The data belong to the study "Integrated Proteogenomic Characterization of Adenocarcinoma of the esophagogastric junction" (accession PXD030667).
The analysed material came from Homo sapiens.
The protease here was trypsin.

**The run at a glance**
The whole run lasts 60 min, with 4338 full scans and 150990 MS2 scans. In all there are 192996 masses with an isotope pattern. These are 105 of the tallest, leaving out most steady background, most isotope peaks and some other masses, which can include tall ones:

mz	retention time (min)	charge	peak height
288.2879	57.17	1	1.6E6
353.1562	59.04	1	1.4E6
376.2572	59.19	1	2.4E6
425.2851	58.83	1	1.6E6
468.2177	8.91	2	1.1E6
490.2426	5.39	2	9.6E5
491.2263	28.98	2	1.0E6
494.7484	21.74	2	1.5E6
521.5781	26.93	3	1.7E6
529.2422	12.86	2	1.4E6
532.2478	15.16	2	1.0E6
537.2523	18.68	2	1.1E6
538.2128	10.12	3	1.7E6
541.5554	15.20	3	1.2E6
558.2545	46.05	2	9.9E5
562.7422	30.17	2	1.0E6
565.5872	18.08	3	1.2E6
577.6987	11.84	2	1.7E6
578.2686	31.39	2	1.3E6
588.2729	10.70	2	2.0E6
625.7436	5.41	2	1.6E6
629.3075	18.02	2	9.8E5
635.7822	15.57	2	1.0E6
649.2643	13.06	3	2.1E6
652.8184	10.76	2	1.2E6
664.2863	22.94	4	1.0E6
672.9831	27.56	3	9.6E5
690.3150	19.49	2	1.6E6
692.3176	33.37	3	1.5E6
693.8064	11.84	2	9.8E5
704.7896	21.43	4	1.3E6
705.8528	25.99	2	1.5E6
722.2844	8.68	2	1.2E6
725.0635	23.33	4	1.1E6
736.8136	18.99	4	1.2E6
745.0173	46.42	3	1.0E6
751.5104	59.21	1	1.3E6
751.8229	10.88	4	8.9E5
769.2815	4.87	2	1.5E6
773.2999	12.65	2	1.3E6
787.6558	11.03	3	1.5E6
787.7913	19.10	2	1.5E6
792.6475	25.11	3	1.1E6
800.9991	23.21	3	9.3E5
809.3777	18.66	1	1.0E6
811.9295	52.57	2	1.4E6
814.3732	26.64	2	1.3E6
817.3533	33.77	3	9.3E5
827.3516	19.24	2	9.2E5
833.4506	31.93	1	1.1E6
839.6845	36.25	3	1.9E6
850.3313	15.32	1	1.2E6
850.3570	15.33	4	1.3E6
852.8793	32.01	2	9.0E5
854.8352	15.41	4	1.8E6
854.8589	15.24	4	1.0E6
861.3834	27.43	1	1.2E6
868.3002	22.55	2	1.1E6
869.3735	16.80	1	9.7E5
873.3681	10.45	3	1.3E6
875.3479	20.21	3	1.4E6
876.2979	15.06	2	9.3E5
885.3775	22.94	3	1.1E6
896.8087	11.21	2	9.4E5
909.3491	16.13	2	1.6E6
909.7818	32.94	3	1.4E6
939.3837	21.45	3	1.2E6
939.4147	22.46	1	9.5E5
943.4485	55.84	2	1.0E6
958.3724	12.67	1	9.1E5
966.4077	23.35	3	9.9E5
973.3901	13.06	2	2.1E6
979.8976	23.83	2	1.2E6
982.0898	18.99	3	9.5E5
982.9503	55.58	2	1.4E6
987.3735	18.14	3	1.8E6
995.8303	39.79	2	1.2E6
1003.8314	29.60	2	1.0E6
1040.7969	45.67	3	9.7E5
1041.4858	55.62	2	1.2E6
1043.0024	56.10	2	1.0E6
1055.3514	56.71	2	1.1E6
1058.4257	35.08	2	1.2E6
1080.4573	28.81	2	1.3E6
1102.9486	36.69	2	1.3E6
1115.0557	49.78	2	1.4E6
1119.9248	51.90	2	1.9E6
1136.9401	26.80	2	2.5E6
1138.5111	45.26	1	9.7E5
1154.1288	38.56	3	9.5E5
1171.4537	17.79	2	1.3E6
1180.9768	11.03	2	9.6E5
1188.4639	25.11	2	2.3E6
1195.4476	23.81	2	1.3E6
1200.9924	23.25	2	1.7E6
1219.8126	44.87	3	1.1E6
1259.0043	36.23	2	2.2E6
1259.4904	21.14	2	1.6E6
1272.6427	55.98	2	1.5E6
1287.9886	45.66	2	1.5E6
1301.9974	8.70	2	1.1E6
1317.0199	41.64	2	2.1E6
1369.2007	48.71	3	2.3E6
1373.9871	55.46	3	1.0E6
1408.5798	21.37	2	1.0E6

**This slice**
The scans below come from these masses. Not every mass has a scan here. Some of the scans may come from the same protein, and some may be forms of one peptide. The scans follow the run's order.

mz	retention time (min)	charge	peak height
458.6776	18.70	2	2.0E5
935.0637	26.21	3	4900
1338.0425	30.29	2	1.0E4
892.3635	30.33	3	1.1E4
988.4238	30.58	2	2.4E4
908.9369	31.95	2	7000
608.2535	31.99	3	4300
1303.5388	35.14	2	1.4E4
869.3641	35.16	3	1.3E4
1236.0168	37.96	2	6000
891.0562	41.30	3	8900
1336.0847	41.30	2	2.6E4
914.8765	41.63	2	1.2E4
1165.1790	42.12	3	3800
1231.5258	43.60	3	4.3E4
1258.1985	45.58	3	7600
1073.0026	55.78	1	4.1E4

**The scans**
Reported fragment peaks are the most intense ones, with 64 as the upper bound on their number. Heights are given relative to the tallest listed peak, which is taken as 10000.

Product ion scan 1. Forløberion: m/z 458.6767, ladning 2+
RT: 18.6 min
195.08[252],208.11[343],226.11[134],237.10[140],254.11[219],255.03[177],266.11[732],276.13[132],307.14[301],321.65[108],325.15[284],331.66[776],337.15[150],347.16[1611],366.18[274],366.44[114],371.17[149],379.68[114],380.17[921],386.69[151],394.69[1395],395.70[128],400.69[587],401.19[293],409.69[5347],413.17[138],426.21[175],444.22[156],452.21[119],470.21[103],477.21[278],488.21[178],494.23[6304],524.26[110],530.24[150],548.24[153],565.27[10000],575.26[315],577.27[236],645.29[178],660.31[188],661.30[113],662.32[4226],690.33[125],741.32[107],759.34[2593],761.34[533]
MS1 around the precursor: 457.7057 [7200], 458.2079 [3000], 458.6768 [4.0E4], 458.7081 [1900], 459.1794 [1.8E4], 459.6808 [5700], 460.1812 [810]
Peptide call: SS(ph)PAFGDR (prob. 85%) or S(ph)SPAFGDR (prob. 10%)
Same sequence; the site is what is uncertain.
Assigned peaks (best match):
254.11,b3-H3PO4
255.03,b2
325.15,b4-H3PO4
331.66,y6^2
347.16,y3
366.18,y7-H3PO4^2
409.69,precursor-H3PO4^2
477.21,y4-NH3
488.21,internal PAFGD
494.23,y4
548.24,y5-NH3
565.27,y5
662.32,y6

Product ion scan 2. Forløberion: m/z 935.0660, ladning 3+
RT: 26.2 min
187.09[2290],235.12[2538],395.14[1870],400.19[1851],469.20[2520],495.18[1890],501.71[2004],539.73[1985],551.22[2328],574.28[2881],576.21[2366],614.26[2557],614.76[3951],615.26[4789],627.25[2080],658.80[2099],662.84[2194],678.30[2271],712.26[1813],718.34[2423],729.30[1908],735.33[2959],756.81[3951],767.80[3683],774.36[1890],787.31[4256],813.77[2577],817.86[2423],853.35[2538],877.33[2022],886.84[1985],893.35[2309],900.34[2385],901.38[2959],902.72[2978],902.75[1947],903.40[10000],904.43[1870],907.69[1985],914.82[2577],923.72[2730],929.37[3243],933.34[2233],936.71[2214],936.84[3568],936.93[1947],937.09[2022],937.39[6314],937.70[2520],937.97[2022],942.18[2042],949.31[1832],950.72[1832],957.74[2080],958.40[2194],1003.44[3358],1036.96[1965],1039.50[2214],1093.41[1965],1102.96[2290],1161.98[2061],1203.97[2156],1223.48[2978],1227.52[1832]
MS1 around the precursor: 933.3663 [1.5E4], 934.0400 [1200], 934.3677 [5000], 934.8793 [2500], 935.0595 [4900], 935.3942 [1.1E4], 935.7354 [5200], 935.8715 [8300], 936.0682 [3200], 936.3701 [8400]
Peptide call: no reliable match

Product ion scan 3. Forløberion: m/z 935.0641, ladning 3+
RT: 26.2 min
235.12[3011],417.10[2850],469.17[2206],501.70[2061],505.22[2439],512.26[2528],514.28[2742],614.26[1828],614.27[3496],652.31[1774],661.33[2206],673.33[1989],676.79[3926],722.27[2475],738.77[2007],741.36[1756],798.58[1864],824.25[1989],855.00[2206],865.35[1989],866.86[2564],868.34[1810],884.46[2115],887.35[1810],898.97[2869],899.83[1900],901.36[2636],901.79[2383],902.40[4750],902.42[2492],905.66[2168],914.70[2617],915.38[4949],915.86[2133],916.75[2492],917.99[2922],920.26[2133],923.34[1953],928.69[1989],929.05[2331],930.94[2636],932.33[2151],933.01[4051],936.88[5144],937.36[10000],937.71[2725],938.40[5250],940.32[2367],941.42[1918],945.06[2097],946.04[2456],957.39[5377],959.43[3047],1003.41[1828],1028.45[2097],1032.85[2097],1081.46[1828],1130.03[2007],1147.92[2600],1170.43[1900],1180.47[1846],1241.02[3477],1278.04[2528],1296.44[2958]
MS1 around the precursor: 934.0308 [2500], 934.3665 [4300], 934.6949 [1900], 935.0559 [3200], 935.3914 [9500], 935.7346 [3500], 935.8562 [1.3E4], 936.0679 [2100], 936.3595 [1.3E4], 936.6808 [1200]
Peptide call: KTQPSMVSNPGSC(cam)SDPQPS(ph)PEMKPH (prob. 35%) or something else (prob. 65%)
Assigned peaks:
235.12,y2-H2O
501.70,y8^2
512.26,y4
614.27,y10^2
673.33,b6
866.86,y16-H3PO4^2
887.35,y7-H2O
902.40,precursor-H3PO4^3
915.86,y16^2
929.05,precursor-H2O^3
941.42,b18-NH3^2

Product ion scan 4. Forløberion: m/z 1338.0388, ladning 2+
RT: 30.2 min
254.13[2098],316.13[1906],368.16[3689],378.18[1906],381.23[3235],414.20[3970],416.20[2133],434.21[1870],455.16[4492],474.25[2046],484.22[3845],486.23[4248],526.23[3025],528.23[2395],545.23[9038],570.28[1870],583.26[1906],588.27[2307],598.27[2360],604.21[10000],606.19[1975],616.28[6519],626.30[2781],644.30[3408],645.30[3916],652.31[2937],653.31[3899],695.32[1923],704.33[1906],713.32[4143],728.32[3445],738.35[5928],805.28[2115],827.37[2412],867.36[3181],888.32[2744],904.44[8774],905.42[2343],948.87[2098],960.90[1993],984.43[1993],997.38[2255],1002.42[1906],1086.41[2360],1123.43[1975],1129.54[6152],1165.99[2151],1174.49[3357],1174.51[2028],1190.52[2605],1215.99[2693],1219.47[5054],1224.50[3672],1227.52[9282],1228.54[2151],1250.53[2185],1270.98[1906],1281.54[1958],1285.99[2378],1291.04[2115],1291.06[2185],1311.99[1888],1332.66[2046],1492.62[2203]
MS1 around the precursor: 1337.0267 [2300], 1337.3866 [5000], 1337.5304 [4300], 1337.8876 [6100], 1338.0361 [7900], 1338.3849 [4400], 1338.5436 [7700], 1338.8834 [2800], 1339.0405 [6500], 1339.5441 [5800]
Peptide call: TQPSMVSNPGSC(cam)SDPQPS(ph)PEMKPH (prob. 90%)
Assigned peaks:
316.13,internal PSM
381.23,y3
414.20,b4
486.23,internal PEMK
545.23,b5
604.21,internal PGSC(cam)SD
616.28,internal PSMVSN
626.30,b6-H2O
644.30,b6
713.32,b7-H2O
738.35,y6
827.37,b8-H2O
888.32,y7-NH3
904.44,y8-H3PO4
1002.42,y8
1129.54,y10-H3PO4
1165.99,y21-H2O^2
1174.51,y22-H3PO4^2
1227.52,y10

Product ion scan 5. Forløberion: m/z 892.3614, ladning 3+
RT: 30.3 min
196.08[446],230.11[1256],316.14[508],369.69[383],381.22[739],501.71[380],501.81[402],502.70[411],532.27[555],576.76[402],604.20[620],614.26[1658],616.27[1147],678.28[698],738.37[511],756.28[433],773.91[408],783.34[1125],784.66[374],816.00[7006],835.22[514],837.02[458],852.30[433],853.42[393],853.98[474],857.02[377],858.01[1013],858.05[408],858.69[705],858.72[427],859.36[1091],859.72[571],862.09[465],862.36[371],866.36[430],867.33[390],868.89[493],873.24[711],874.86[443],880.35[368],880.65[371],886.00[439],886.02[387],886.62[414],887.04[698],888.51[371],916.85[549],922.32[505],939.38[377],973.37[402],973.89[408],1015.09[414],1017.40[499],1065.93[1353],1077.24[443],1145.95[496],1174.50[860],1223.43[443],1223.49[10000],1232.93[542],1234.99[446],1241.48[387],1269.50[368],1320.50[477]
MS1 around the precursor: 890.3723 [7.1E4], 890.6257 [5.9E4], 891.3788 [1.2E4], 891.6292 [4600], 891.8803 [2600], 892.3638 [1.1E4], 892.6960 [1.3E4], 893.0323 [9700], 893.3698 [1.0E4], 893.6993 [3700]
Peptide call: TQPSMVSNPGSC(cam)SDPQPS(ph)PEMKPH (prob. 70%) or something else (prob. 30%)
Assigned peaks:
230.11,b2
369.69,y6^2
381.22,y3
501.71,y8^2
604.20,internal PGSC(cam)SD
614.26,y10^2
738.37,y6
816.00,y22^3
858.69,y23^3
859.72,precursor-H3PO4^3
867.33,y15^2
1065.93,y19^2
1174.50,y22-H3PO4^2
1223.49,y22^2

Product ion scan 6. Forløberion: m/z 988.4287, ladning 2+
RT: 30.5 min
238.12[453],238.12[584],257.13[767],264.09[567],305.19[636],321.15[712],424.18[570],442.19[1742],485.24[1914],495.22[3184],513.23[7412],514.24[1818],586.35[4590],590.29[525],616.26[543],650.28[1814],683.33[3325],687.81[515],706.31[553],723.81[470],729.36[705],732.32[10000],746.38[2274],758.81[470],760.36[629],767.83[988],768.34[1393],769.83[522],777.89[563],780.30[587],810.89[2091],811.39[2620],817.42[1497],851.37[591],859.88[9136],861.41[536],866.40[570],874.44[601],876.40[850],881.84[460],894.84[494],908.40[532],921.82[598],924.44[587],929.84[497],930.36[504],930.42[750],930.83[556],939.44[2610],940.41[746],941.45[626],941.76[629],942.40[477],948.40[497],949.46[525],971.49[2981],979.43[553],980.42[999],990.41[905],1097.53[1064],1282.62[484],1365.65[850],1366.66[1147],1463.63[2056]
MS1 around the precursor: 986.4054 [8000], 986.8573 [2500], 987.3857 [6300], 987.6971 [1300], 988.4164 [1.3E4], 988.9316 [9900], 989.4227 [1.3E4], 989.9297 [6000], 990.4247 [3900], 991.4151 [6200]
Peptide call: GAEPSAPGGGGS(ph)PGAC(cam)PALGTK (prob. 90%)
Assigned peaks:
424.18,b5-H2O
442.19,b5
495.22,b6-H2O
513.23,b6
586.35,y6
683.33,y16-H3PO4^2
706.31,b9-H2O
723.81,y16-NH3^2
729.36,y7-NH3
732.32,y16^2
746.38,y7
767.83,y17^2
768.34,y17^2 M+1
810.89,y19-H3PO4^2
811.39,y19-H3PO4^2 M+1
817.42,y8
851.37,y19-NH3^2
859.88,y19^2
874.44,y9
939.44,precursor-H3PO4^2
971.49,y10
979.43,precursor-H2O^2
1097.53,y12-H3PO4
1365.65,y16-H3PO4
1366.66,y16-H3PO4 M+1
1463.63,y16

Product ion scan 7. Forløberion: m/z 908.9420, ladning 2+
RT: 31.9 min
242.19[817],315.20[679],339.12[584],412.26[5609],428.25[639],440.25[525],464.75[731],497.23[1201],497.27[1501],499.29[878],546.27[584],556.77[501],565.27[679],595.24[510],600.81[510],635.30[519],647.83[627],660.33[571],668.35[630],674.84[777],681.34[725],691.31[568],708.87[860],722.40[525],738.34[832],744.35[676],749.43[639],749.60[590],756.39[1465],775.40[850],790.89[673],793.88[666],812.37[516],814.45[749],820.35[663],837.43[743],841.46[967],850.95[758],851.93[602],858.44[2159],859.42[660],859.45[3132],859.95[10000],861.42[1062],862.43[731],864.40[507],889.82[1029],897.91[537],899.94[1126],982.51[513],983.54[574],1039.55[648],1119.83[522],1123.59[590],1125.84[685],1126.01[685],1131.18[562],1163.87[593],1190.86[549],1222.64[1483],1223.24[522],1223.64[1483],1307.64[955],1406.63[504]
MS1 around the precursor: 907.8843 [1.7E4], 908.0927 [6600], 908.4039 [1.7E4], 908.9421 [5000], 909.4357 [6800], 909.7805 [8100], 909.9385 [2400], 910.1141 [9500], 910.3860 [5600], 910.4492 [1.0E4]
Peptide call: KLEGS(ph)PSPEAELSPPAK (prob. 99%)
Assigned peaks:
242.19,b2
315.20,y3
412.26,y4
428.25,b4
497.27,b5-H3PO4
499.29,y5
595.24,b5
674.84,y14-H3PO4^2
681.34,b7-H3PO4
859.95,precursor-H3PO4^2
899.94,precursor-H2O^2
1222.64,y12
1223.64,y12 M+1
1307.64,b13-H3PO4

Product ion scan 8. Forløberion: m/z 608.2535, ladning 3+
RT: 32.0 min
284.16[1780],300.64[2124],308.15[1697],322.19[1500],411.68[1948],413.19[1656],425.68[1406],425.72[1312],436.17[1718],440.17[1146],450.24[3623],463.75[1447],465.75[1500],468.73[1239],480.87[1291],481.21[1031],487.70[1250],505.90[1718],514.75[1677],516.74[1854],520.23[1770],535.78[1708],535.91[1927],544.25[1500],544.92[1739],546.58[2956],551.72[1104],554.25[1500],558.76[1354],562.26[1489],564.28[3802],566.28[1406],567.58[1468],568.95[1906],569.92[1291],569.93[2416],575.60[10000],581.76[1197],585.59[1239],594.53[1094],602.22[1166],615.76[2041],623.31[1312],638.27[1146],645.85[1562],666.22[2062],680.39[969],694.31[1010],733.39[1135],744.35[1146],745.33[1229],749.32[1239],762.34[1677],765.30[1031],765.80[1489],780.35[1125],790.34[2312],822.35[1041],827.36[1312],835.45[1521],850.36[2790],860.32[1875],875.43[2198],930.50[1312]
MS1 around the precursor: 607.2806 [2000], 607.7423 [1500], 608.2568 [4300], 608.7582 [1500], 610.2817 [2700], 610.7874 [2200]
Peptide call: TSHGHC(cam)GLLS(ph)ENGAFR (prob. 99%)
Assigned peaks:
322.19,y2
425.68,b8^2
450.24,y4
516.74,b10-H3PO4^2
520.23,b5
564.28,y5
575.60,precursor-H3PO4^3
638.27,b12-H3PO4^2
749.32,y13^2
762.34,y7-H3PO4
850.36,b8
860.32,y7
875.43,y8-H3PO4

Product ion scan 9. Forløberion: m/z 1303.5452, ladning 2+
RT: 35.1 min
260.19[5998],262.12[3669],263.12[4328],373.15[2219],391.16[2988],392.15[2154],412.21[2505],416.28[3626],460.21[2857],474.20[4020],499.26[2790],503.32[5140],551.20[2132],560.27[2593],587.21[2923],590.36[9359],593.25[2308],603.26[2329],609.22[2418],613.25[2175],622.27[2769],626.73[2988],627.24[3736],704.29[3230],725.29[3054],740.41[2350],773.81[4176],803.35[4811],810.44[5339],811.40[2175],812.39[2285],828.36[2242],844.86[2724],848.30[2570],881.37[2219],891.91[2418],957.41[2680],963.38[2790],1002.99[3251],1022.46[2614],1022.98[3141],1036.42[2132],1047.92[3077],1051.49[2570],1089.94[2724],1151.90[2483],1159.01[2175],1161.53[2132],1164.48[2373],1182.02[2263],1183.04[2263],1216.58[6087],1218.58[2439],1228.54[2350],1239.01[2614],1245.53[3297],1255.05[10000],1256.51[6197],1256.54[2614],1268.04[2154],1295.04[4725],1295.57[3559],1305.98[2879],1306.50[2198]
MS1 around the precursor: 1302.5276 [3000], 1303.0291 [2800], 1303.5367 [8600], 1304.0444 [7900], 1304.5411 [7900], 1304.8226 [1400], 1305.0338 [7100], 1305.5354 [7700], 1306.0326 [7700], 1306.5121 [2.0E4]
Peptide call: NFETTQVC(cam)NES(ph)PHGDGYSSGVIK (prob. 99%)
Assigned peaks:
260.19,y2
262.12,b2
373.15,b3-H2O
391.16,b3
416.28,y4
474.20,b4-H2O
503.32,y5
560.27,y11^2
590.36,y6
593.25,b5
704.29,b6-NH3
803.35,b7-NH3
810.44,y8
844.86,y16-H3PO4^2
963.38,b8-NH3
1164.48,y21-NH3^2
1216.58,y12
1295.04,precursor-NH3^2

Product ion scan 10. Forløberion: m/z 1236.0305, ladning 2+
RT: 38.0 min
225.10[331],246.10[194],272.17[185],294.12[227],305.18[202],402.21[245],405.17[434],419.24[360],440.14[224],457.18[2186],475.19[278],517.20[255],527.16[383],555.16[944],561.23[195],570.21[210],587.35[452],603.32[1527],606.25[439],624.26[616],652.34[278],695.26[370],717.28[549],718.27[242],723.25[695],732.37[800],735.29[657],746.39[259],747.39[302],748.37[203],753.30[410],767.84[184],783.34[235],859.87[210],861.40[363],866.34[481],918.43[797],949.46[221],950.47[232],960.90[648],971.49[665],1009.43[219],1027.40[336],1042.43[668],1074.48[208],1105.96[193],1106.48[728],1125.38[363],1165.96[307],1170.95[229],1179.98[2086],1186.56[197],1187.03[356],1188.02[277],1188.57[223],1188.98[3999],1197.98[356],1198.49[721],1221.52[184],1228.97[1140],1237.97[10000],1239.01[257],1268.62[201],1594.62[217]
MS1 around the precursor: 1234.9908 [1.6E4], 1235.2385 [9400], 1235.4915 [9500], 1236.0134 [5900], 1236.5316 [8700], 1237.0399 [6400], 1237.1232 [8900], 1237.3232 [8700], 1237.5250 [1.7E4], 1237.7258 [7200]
Against scan 6, the neutral mass is about 495.20 Da heavier. Recurring here: scan 6's y7, y10, y17^2 and y19^2.
Peptide call: SSSSFGAEPSAPGGGGS(ph)PGAC(cam)PALGTK (prob. 60%) or something else (prob. 40%)
Assigned peaks:
606.25,b7-H2O
624.26,b7
735.29,b8-H2O
746.39,y7
753.30,b8
767.84,y17^2
859.87,y19^2
971.49,y10
1187.03,precursor-H3PO4^2
1268.62,y15-H3PO4

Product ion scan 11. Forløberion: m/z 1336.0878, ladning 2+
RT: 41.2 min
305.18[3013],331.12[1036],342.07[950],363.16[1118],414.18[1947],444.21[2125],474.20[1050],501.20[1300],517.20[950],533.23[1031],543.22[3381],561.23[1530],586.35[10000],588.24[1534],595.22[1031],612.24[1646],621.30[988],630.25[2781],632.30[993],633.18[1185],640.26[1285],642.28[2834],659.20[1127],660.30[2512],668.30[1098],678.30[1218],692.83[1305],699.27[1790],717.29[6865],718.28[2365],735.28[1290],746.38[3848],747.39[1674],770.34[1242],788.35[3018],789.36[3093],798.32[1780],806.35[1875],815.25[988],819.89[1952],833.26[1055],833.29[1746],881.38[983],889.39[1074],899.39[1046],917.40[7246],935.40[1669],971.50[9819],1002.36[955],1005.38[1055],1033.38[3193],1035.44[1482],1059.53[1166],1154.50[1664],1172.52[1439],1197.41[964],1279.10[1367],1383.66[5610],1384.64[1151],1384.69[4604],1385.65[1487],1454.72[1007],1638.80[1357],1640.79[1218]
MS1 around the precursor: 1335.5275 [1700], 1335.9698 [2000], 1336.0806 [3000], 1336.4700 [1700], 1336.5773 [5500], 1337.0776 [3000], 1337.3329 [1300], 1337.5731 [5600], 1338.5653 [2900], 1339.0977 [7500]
Against scan 6, this peptide measures about 695.32 Da heavier. Shared peaks include that scan's y6, y7 and y10.
Peptide call: S(ph)ISSSSFGAEPSAPGGGGSPGAC(cam)PALGTK (prob. 65%) or SISSSS(ph)FGAEPSAPGGGGSPGAC(cam)PALGTK (prob. 5%) or SISSS(ph)SFGAEPSAPGGGGSPGAC(cam)PALGTK (prob. 5%) or SISS(ph)SSFGAEPSAPGGGGSPGAC(cam)PALGTK (prob. 5%) or something else (prob. 20%)
Same sequence; the site is what is uncertain.
Assigned peaks (best match):
305.18,y3
363.16,internal SFGA
444.21,b5-H3PO4
586.35,y6
678.30,b7-H3PO4
746.38,y7
806.35,b9-H3PO4
819.89,y19^2
833.29,b8
935.40,b10-H3PO4
971.50,y10
1005.38,a10
1033.38,b10
1383.66,y16
1454.72,y17
1638.80,y19

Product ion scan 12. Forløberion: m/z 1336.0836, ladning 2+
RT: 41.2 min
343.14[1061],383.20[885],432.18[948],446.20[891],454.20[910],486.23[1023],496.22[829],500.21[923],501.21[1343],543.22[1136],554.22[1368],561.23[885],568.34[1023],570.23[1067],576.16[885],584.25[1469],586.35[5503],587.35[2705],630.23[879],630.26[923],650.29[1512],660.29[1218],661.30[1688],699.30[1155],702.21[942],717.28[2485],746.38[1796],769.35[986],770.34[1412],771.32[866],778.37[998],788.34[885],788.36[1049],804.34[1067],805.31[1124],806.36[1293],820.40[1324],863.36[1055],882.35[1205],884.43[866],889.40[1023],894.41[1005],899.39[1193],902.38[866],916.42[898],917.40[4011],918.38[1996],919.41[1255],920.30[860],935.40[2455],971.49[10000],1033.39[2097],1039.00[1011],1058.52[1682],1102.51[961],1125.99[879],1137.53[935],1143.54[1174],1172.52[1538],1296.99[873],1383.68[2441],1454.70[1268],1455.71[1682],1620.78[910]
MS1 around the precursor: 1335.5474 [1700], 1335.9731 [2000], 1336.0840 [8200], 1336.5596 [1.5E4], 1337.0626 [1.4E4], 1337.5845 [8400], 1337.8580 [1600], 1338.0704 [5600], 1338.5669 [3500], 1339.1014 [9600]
Against scan 6, this peptide measures about 695.31 Da heavier. The peaks in common include scan 6's y6, y7 and y10.
Peptide call: S(ph)ISSSSFGAEPSAPGGGGSPGAC(cam)PALGTK (prob. 50%) or SISSS(ph)SFGAEPSAPGGGGSPGAC(cam)PALGTK (prob. 10%) or SISSSS(ph)FGAEPSAPGGGGSPGAC(cam)PALGTK (prob. 10%) or SISS(ph)SSFGAEPSAPGGGGSPGAC(cam)PALGTK (prob. 10%) or something else (prob. 20%)
Same sequence; the site is what is uncertain.
Assigned peaks (best match):
568.34,y6-H2O
586.35,y6
746.38,y7
806.36,b9-H3PO4
884.43,y20^2
935.40,b10-H3PO4
971.49,y10
1033.39,b10
1058.52,y11
1143.54,y26-H2O^2
1383.68,y16
1454.70,y17
1455.71,y17 M+1
1620.78,y19-H2O

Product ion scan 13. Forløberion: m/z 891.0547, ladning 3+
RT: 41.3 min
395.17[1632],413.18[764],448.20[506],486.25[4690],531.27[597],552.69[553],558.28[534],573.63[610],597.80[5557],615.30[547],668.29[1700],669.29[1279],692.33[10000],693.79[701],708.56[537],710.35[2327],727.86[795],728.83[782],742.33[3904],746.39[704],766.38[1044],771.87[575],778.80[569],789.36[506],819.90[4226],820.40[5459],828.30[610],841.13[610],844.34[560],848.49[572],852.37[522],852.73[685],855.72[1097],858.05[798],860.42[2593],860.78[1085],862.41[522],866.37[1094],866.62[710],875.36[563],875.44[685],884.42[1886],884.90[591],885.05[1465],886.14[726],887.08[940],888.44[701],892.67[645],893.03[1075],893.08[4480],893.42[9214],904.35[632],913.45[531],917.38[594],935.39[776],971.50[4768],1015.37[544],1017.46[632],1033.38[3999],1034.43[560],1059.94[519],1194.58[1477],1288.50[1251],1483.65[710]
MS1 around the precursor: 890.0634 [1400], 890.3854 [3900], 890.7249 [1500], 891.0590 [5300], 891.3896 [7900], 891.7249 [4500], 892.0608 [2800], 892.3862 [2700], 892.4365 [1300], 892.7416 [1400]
Peptide call: SISSS(ph)SFGAEPSAPGGGGSPGAC(cam)PALGTK (prob. 20%) or SISSSS(ph)FGAEPSAPGGGGSPGAC(cam)PALGTK (prob. 20%) or S(ph)ISSSSFGAEPSAPGGGGSPGAC(cam)PALGTK (prob. 20%) or SISS(ph)SSFGAEPSAPGGGGSPGAC(cam)PALGTK (prob. 15%) or something else (prob. 25%)
Same sequence; the site is what is uncertain.
Assigned peaks (best match):
413.18,internal PGGGGS
486.25,y10^2
558.28,y12^2
615.30,y14^2
692.33,y16^2
727.86,y17^2
746.39,y7
819.90,y19^2
820.40,y19^2 M+1
884.42,y20^2
885.05,precursor-H2O^3
904.35,b9
935.39,b10-H3PO4
971.50,y10
1015.37,b10-H2O
1033.38,b10
1288.50,b13

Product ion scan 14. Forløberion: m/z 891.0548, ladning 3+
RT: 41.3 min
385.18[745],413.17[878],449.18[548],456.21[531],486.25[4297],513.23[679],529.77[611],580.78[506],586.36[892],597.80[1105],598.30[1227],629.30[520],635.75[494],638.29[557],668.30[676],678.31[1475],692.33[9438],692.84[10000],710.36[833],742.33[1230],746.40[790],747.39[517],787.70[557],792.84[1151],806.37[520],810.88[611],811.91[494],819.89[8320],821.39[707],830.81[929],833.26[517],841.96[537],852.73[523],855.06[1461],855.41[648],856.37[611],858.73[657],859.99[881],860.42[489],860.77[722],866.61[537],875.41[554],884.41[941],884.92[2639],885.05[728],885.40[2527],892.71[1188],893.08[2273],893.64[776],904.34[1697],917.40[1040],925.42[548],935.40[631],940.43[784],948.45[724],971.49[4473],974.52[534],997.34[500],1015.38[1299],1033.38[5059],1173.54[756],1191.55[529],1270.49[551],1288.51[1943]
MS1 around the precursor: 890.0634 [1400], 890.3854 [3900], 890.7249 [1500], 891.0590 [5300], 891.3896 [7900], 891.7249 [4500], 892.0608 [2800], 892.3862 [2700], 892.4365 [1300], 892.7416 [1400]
Peptide call: SISSS(ph)SFGAEPSAPGGGGSPGAC(cam)PALGTK (prob. 20%) or SISSSS(ph)FGAEPSAPGGGGSPGAC(cam)PALGTK (prob. 20%) or SISS(ph)SSFGAEPSAPGGGGSPGAC(cam)PALGTK (prob. 15%) or S(ph)ISSSSFGAEPSAPGGGGSPGAC(cam)PALGTK (prob. 15%) or something else (prob. 30%)
Same sequence; the site is what is uncertain.
Assigned peaks (best match):
413.17,internal PGGGGS
486.25,y10^2
529.77,y11^2
586.36,y6
678.31,b7-H3PO4
692.33,y16^2
692.84,y16^2 M+1
806.37,b9-H3PO4
810.88,y19-H2O^2
819.89,y19^2
875.41,y20-H2O^2
884.41,y20^2
885.05,precursor-H2O^3
904.34,b9
935.40,b10-H3PO4
948.45,y22^2
971.49,y10
1015.38,b10-H2O
1033.38,b10
1270.49,b13-H2O
1288.51,b13

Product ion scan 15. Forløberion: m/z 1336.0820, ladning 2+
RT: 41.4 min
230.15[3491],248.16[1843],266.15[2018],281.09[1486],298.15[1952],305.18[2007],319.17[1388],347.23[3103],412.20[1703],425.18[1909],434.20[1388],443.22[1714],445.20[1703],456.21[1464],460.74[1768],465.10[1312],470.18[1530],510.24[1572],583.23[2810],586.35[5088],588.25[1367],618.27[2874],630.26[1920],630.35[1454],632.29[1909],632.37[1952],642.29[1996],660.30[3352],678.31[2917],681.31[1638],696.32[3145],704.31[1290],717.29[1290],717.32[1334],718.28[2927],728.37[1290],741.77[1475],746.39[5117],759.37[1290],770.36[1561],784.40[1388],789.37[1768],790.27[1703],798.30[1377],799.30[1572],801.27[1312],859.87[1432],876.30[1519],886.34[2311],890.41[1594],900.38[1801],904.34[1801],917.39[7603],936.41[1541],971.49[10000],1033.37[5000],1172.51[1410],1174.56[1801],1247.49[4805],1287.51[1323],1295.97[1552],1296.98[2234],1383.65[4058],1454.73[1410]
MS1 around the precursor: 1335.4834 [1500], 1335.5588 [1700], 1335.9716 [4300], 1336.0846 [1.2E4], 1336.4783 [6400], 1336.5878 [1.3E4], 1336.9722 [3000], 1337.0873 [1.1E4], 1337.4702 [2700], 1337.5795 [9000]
Relative to scan 6, the neutral mass is about 695.31 Da heavier. Shared peaks include scan 6's y6, y7 and y10.
Peptide call: S(ph)ISSSSFGAEPSAPGGGGSPGAC(cam)PALGTK (prob. 70%) or SISSSS(ph)FGAEPSAPGGGGSPGAC(cam)PALGTK (prob. 5%) or something else (prob. 25%)
Same sequence; the site is what is uncertain.
Assigned peaks (best match):
230.15,y2-H2O
248.16,y2
281.09,b2
305.18,y3
586.35,y6
678.31,b7-H3PO4
728.37,y7-H2O
746.39,y7
886.34,b9-H2O
904.34,b9
971.49,y10
1033.37,b10
1383.65,y16
1454.73,y17

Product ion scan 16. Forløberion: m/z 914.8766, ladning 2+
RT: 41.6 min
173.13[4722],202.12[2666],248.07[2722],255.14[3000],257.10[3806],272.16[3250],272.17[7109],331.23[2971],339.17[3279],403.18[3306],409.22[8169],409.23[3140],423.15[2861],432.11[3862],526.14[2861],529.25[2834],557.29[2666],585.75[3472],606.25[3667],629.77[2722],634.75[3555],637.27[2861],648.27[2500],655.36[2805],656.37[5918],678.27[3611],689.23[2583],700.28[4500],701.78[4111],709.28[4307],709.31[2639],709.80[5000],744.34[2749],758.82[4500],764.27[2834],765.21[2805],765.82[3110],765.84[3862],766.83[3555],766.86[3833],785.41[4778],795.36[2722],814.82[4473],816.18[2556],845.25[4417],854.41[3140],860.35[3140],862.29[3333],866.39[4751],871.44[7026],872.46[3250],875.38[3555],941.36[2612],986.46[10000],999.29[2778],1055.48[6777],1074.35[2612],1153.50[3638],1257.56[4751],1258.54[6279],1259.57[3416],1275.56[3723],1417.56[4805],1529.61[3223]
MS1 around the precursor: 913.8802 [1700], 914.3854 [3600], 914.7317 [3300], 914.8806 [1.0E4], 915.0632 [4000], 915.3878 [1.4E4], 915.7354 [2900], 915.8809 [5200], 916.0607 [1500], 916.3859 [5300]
Peptide call: SILC(cam)SDS(ph)DSEVFHPR (prob. 98%)
Assigned peaks:
173.13,a2
255.14,y2-NH3
272.17,y2
409.23,y3
585.75,y10-H3PO4^2
634.75,y10^2
655.36,y5
678.27,y11^2
709.28,y12-H3PO4^2
765.84,y13-H3PO4^2
814.82,y13^2
854.41,y7-NH3
860.35,b8-H3PO4
871.44,y7
986.46,y8
1055.48,y9-H3PO4
1417.56,y12-H3PO4

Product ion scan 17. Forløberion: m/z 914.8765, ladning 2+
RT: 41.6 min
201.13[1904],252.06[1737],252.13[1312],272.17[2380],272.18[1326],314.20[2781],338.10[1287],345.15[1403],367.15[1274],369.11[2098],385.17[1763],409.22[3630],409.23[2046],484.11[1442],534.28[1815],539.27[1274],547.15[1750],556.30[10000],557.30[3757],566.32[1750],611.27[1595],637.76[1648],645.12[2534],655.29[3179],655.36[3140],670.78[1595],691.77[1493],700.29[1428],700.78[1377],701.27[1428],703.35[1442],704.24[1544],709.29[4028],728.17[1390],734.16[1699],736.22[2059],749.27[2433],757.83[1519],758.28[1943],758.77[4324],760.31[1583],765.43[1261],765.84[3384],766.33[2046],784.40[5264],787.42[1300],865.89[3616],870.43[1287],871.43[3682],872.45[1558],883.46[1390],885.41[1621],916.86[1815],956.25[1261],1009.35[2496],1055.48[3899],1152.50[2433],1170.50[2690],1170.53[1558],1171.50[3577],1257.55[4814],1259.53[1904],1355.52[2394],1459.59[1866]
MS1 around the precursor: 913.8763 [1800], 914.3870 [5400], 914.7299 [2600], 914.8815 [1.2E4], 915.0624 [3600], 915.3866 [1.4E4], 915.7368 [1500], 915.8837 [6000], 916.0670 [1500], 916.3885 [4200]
The same precursor as scan 16 and at about the same time. The peaks in common include scan 16's y2, y3, y5 and y7.
Peptide call: SILC(cam)SDS(ph)DSEVFHPR (prob. 98%)
Assigned peaks:
272.17,y2
314.20,b3
409.23,y3
539.27,y4-NH3
556.30,y4
655.36,y5
709.29,y12-H3PO4^2
749.27,y12-H2O^2
758.28,y12^2
765.84,y13-H3PO4^2
784.40,y6
865.89,precursor-H3PO4^2
871.43,y7
1055.48,y9-H3PO4
1170.53,y10-H3PO4
1257.55,y11-H3PO4
1355.52,y11
1459.59,b13-H3PO4

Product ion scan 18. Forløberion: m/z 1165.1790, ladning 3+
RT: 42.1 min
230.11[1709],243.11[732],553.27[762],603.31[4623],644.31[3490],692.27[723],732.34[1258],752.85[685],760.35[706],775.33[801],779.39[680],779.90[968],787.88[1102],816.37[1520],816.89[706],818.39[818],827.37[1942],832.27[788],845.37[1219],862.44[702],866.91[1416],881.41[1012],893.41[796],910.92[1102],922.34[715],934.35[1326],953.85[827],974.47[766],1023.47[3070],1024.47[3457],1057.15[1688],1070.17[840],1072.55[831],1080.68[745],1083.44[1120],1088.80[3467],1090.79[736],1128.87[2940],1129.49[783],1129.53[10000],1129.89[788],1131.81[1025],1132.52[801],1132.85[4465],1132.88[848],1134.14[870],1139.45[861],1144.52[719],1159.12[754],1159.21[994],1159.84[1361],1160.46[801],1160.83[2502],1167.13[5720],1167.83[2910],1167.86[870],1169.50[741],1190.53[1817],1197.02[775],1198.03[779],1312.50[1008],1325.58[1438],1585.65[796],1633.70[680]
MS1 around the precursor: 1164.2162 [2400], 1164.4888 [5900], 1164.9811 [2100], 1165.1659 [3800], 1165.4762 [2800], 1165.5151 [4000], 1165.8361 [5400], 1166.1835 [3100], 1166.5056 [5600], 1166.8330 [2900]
Peptide call: TQPSMVSNPGSC(cam)SDPQPS(ph)PEMKPHSYLDAIR (prob. 35%) or TQPSMVSNPGSC(cam)SDPQPSPEMKPHS(ph)YLDAIR (prob. 15%) or TQPSMVSNPGSC(cam)SDPQPSPEMKPHSY(ph)LDAIR (prob. 10%) or something else (prob. 40%)
Same sequence; the site is what is uncertain.
Assigned peaks (best match):
230.11,b2
644.31,b6
827.37,b8-H2O
845.37,b8
910.92,y15^2
1023.47,y17^2
1088.80,y29^3
1132.52,precursor-H3PO4^3

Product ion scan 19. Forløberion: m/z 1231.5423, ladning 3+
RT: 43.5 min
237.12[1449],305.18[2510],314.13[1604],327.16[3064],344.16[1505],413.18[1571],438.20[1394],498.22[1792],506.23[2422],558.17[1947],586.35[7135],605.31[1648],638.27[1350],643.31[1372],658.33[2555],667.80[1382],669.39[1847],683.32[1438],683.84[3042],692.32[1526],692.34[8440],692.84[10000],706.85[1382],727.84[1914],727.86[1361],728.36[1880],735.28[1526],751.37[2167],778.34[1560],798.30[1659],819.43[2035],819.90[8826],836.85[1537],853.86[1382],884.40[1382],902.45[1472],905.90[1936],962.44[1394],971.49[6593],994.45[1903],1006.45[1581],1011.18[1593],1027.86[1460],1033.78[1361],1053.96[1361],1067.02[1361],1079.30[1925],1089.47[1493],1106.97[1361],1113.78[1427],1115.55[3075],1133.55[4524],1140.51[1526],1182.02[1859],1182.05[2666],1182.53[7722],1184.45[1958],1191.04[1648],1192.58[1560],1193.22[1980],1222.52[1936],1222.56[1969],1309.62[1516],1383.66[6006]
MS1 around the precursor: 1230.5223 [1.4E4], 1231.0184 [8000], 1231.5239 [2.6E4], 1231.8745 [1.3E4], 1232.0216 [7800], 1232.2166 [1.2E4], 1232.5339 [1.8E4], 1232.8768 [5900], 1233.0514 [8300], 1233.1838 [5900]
Peptide call: (ac)-AEPSAATQSHSISSS(ph)SFGAEPSAPGGGGSPGAC(cam)PALGTK (prob. 25%) or (ac)-AEPSAATQSHSISSSS(ph)FGAEPSAPGGGGSPGAC(cam)PALGTK (prob. 25%) or (ac)-AEPSAATQSHSISS(ph)SSFGAEPSAPGGGGSPGAC(cam)PALGTK (prob. 25%) or (ac)-AEPSAATQSHSIS(ph)SSSFGAEPSAPGGGGSPGAC(cam)PALGTK (prob. 10%) or something else (prob. 15%)
Same sequence; the site is what is uncertain.
Assigned peaks (best match):
305.18,y3
314.13,internal EPS
327.16,internal PSAA
413.18,internal PGGGGS
498.22,b5
586.35,y6
683.32,y16-H2O^2
692.34,y16^2
692.84,y16^2 M+1
727.86,y17^2
819.90,y19^2
884.40,y20^2
971.49,y10
1115.55,y12
1222.56,b12
1309.62,b13
1383.66,y16

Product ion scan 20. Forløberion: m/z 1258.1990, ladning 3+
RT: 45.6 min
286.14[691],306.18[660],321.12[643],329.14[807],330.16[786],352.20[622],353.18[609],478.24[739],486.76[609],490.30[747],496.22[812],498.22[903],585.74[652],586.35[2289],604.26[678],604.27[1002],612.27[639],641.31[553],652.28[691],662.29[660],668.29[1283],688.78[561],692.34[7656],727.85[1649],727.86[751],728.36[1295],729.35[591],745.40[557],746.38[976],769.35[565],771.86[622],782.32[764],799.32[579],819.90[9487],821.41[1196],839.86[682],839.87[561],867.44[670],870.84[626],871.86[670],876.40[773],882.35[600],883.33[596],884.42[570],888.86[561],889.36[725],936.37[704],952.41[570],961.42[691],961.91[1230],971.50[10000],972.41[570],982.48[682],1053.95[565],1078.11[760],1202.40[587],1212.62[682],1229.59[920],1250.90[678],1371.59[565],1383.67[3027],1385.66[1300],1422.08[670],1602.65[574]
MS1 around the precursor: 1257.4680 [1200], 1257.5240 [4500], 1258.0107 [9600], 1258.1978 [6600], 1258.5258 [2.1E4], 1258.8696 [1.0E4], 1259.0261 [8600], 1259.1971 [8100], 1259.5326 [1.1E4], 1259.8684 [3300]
Peptide call: (ac)-AEPSAATQSHS(ph)ISSSS(ph)FGAEPSAPGGGGSPGAC(cam)PALGTK (prob. 5%) or (ac)-AEPSAATQSHS(ph)ISS(ph)SSFGAEPSAPGGGGSPGAC(cam)PALGTK (prob. 5%) or (ac)-AEPSAATQSHS(ph)ISSS(ph)SFGAEPSAPGGGGSPGAC(cam)PALGTK (prob. 5%) or (ac)-AEPSAATQSHS(ph)IS(ph)SSSFGAEPSAPGGGGSPGAC(cam)PALGTK (prob. 5%) or something else (prob. 80%)
Same sequence; the site is what is uncertain.
Assigned peaks (best match):
353.18,internal PSAP
498.22,b5
586.35,y6
652.28,b7-H2O
692.34,y16^2
727.86,y17^2
728.36,y17^2 M+1
729.35,y7-NH3
746.38,y7
782.32,b15^2
819.90,y19^2
884.42,y20^2
971.50,y10
1229.59,y14
1383.67,y16
1602.65,y33^2

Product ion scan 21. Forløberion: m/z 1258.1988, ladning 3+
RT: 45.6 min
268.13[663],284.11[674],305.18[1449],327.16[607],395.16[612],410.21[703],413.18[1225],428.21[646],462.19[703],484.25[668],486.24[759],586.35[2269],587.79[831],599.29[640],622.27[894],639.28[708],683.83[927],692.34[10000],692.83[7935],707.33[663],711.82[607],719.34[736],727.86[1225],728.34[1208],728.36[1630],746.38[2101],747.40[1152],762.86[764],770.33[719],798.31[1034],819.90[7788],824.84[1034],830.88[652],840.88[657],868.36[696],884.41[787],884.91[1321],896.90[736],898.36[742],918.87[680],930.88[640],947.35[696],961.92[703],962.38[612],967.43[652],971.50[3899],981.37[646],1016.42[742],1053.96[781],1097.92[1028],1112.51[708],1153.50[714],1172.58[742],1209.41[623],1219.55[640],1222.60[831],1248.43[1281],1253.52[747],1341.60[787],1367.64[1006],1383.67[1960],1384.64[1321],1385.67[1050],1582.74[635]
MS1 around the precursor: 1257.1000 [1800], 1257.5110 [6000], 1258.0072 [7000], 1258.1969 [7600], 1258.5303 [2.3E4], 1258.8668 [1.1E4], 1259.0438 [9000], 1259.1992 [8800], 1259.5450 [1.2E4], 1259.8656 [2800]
Peptide call: no reliable match

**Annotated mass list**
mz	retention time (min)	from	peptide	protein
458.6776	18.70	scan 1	SS(ph)PAFGDR (site uncertain)	ALAD
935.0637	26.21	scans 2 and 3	KTQPSMVSNPGSC(cam)SDPQPS(ph)PEMKPH (only a guess)	MKRN2, if the peptide is right
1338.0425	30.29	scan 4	TQPSMVSNPGSC(cam)SDPQPS(ph)PEMKPH	MKRN2
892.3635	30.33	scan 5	TQPSMVSNPGSC(cam)SDPQPS(ph)PEMKPH (uncertain)	MKRN2, if the peptide is right
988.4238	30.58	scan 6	GAEPSAPGGGGS(ph)PGAC(cam)PALGTK	RTN3
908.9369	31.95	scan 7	KLEGS(ph)PSPEAELSPPAK	KIAA0232
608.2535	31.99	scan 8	TSHGHC(cam)GLLS(ph)ENGAFR	ALAD
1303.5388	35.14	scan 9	NFETTQVC(cam)NES(ph)PHGDGYSSGVIK	KIAA0232
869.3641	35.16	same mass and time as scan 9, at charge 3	NFETTQVC(cam)NES(ph)PHGDGYSSGVIK	KIAA0232
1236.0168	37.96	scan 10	SSSSFGAEPSAPGGGGS(ph)PGAC(cam)PALGTK (uncertain)	RTN3, if the peptide is right
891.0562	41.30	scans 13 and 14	SISSS(ph)SFGAEPSAPGGGGSPGAC(cam)PALGTK (only a guess)	RTN3, if the peptide is right
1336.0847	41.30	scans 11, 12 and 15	S(ph)ISSSSFGAEPSAPGGGGSPGAC(cam)PALGTK (uncertain)	RTN3, if the peptide is right
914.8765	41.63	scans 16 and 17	SILC(cam)SDS(ph)DSEVFHPR	KIAA0232
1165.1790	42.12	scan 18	TQPSMVSNPGSC(cam)SDPQPS(ph)PEMKPHSYLDAIR (only a guess)	MKRN2, if the peptide is right
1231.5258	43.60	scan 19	(ac)-AEPSAATQSHSISSS(ph)SFGAEPSAPGGGGSPGAC(cam)PALGTK (site uncertain)	RTN3
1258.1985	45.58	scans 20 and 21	(ac)-AEPSAATQSHS(ph)ISSSS(ph)FGAEPSAPGGGGSPGAC(cam)PALGTK (only a guess)	RTN3, if the peptide is right
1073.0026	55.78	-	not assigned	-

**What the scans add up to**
- Scans 1 and 8: 2 peptides of Delta-aminolevulinic acid dehydratase (ALAD, P13716). These scans cover residues 127-142 and 214-221 of its 330 residues.
- Scans 6, 11 and 19: 3 peptides of Reticulon-3 (RTN3, O95197). These scans cover residues 2-40 of its 1032 residues. Scans 10, 12, 13, 14, 15 and 20 may belong here too.
- Scans 7, 9, 16 and 17: 3 peptides of Uncharacterized protein KIAA0232 (KIAA0232, Q92628). These scans cover residues 152-168, 804-826 and 1074-1088 of its 1395 residues.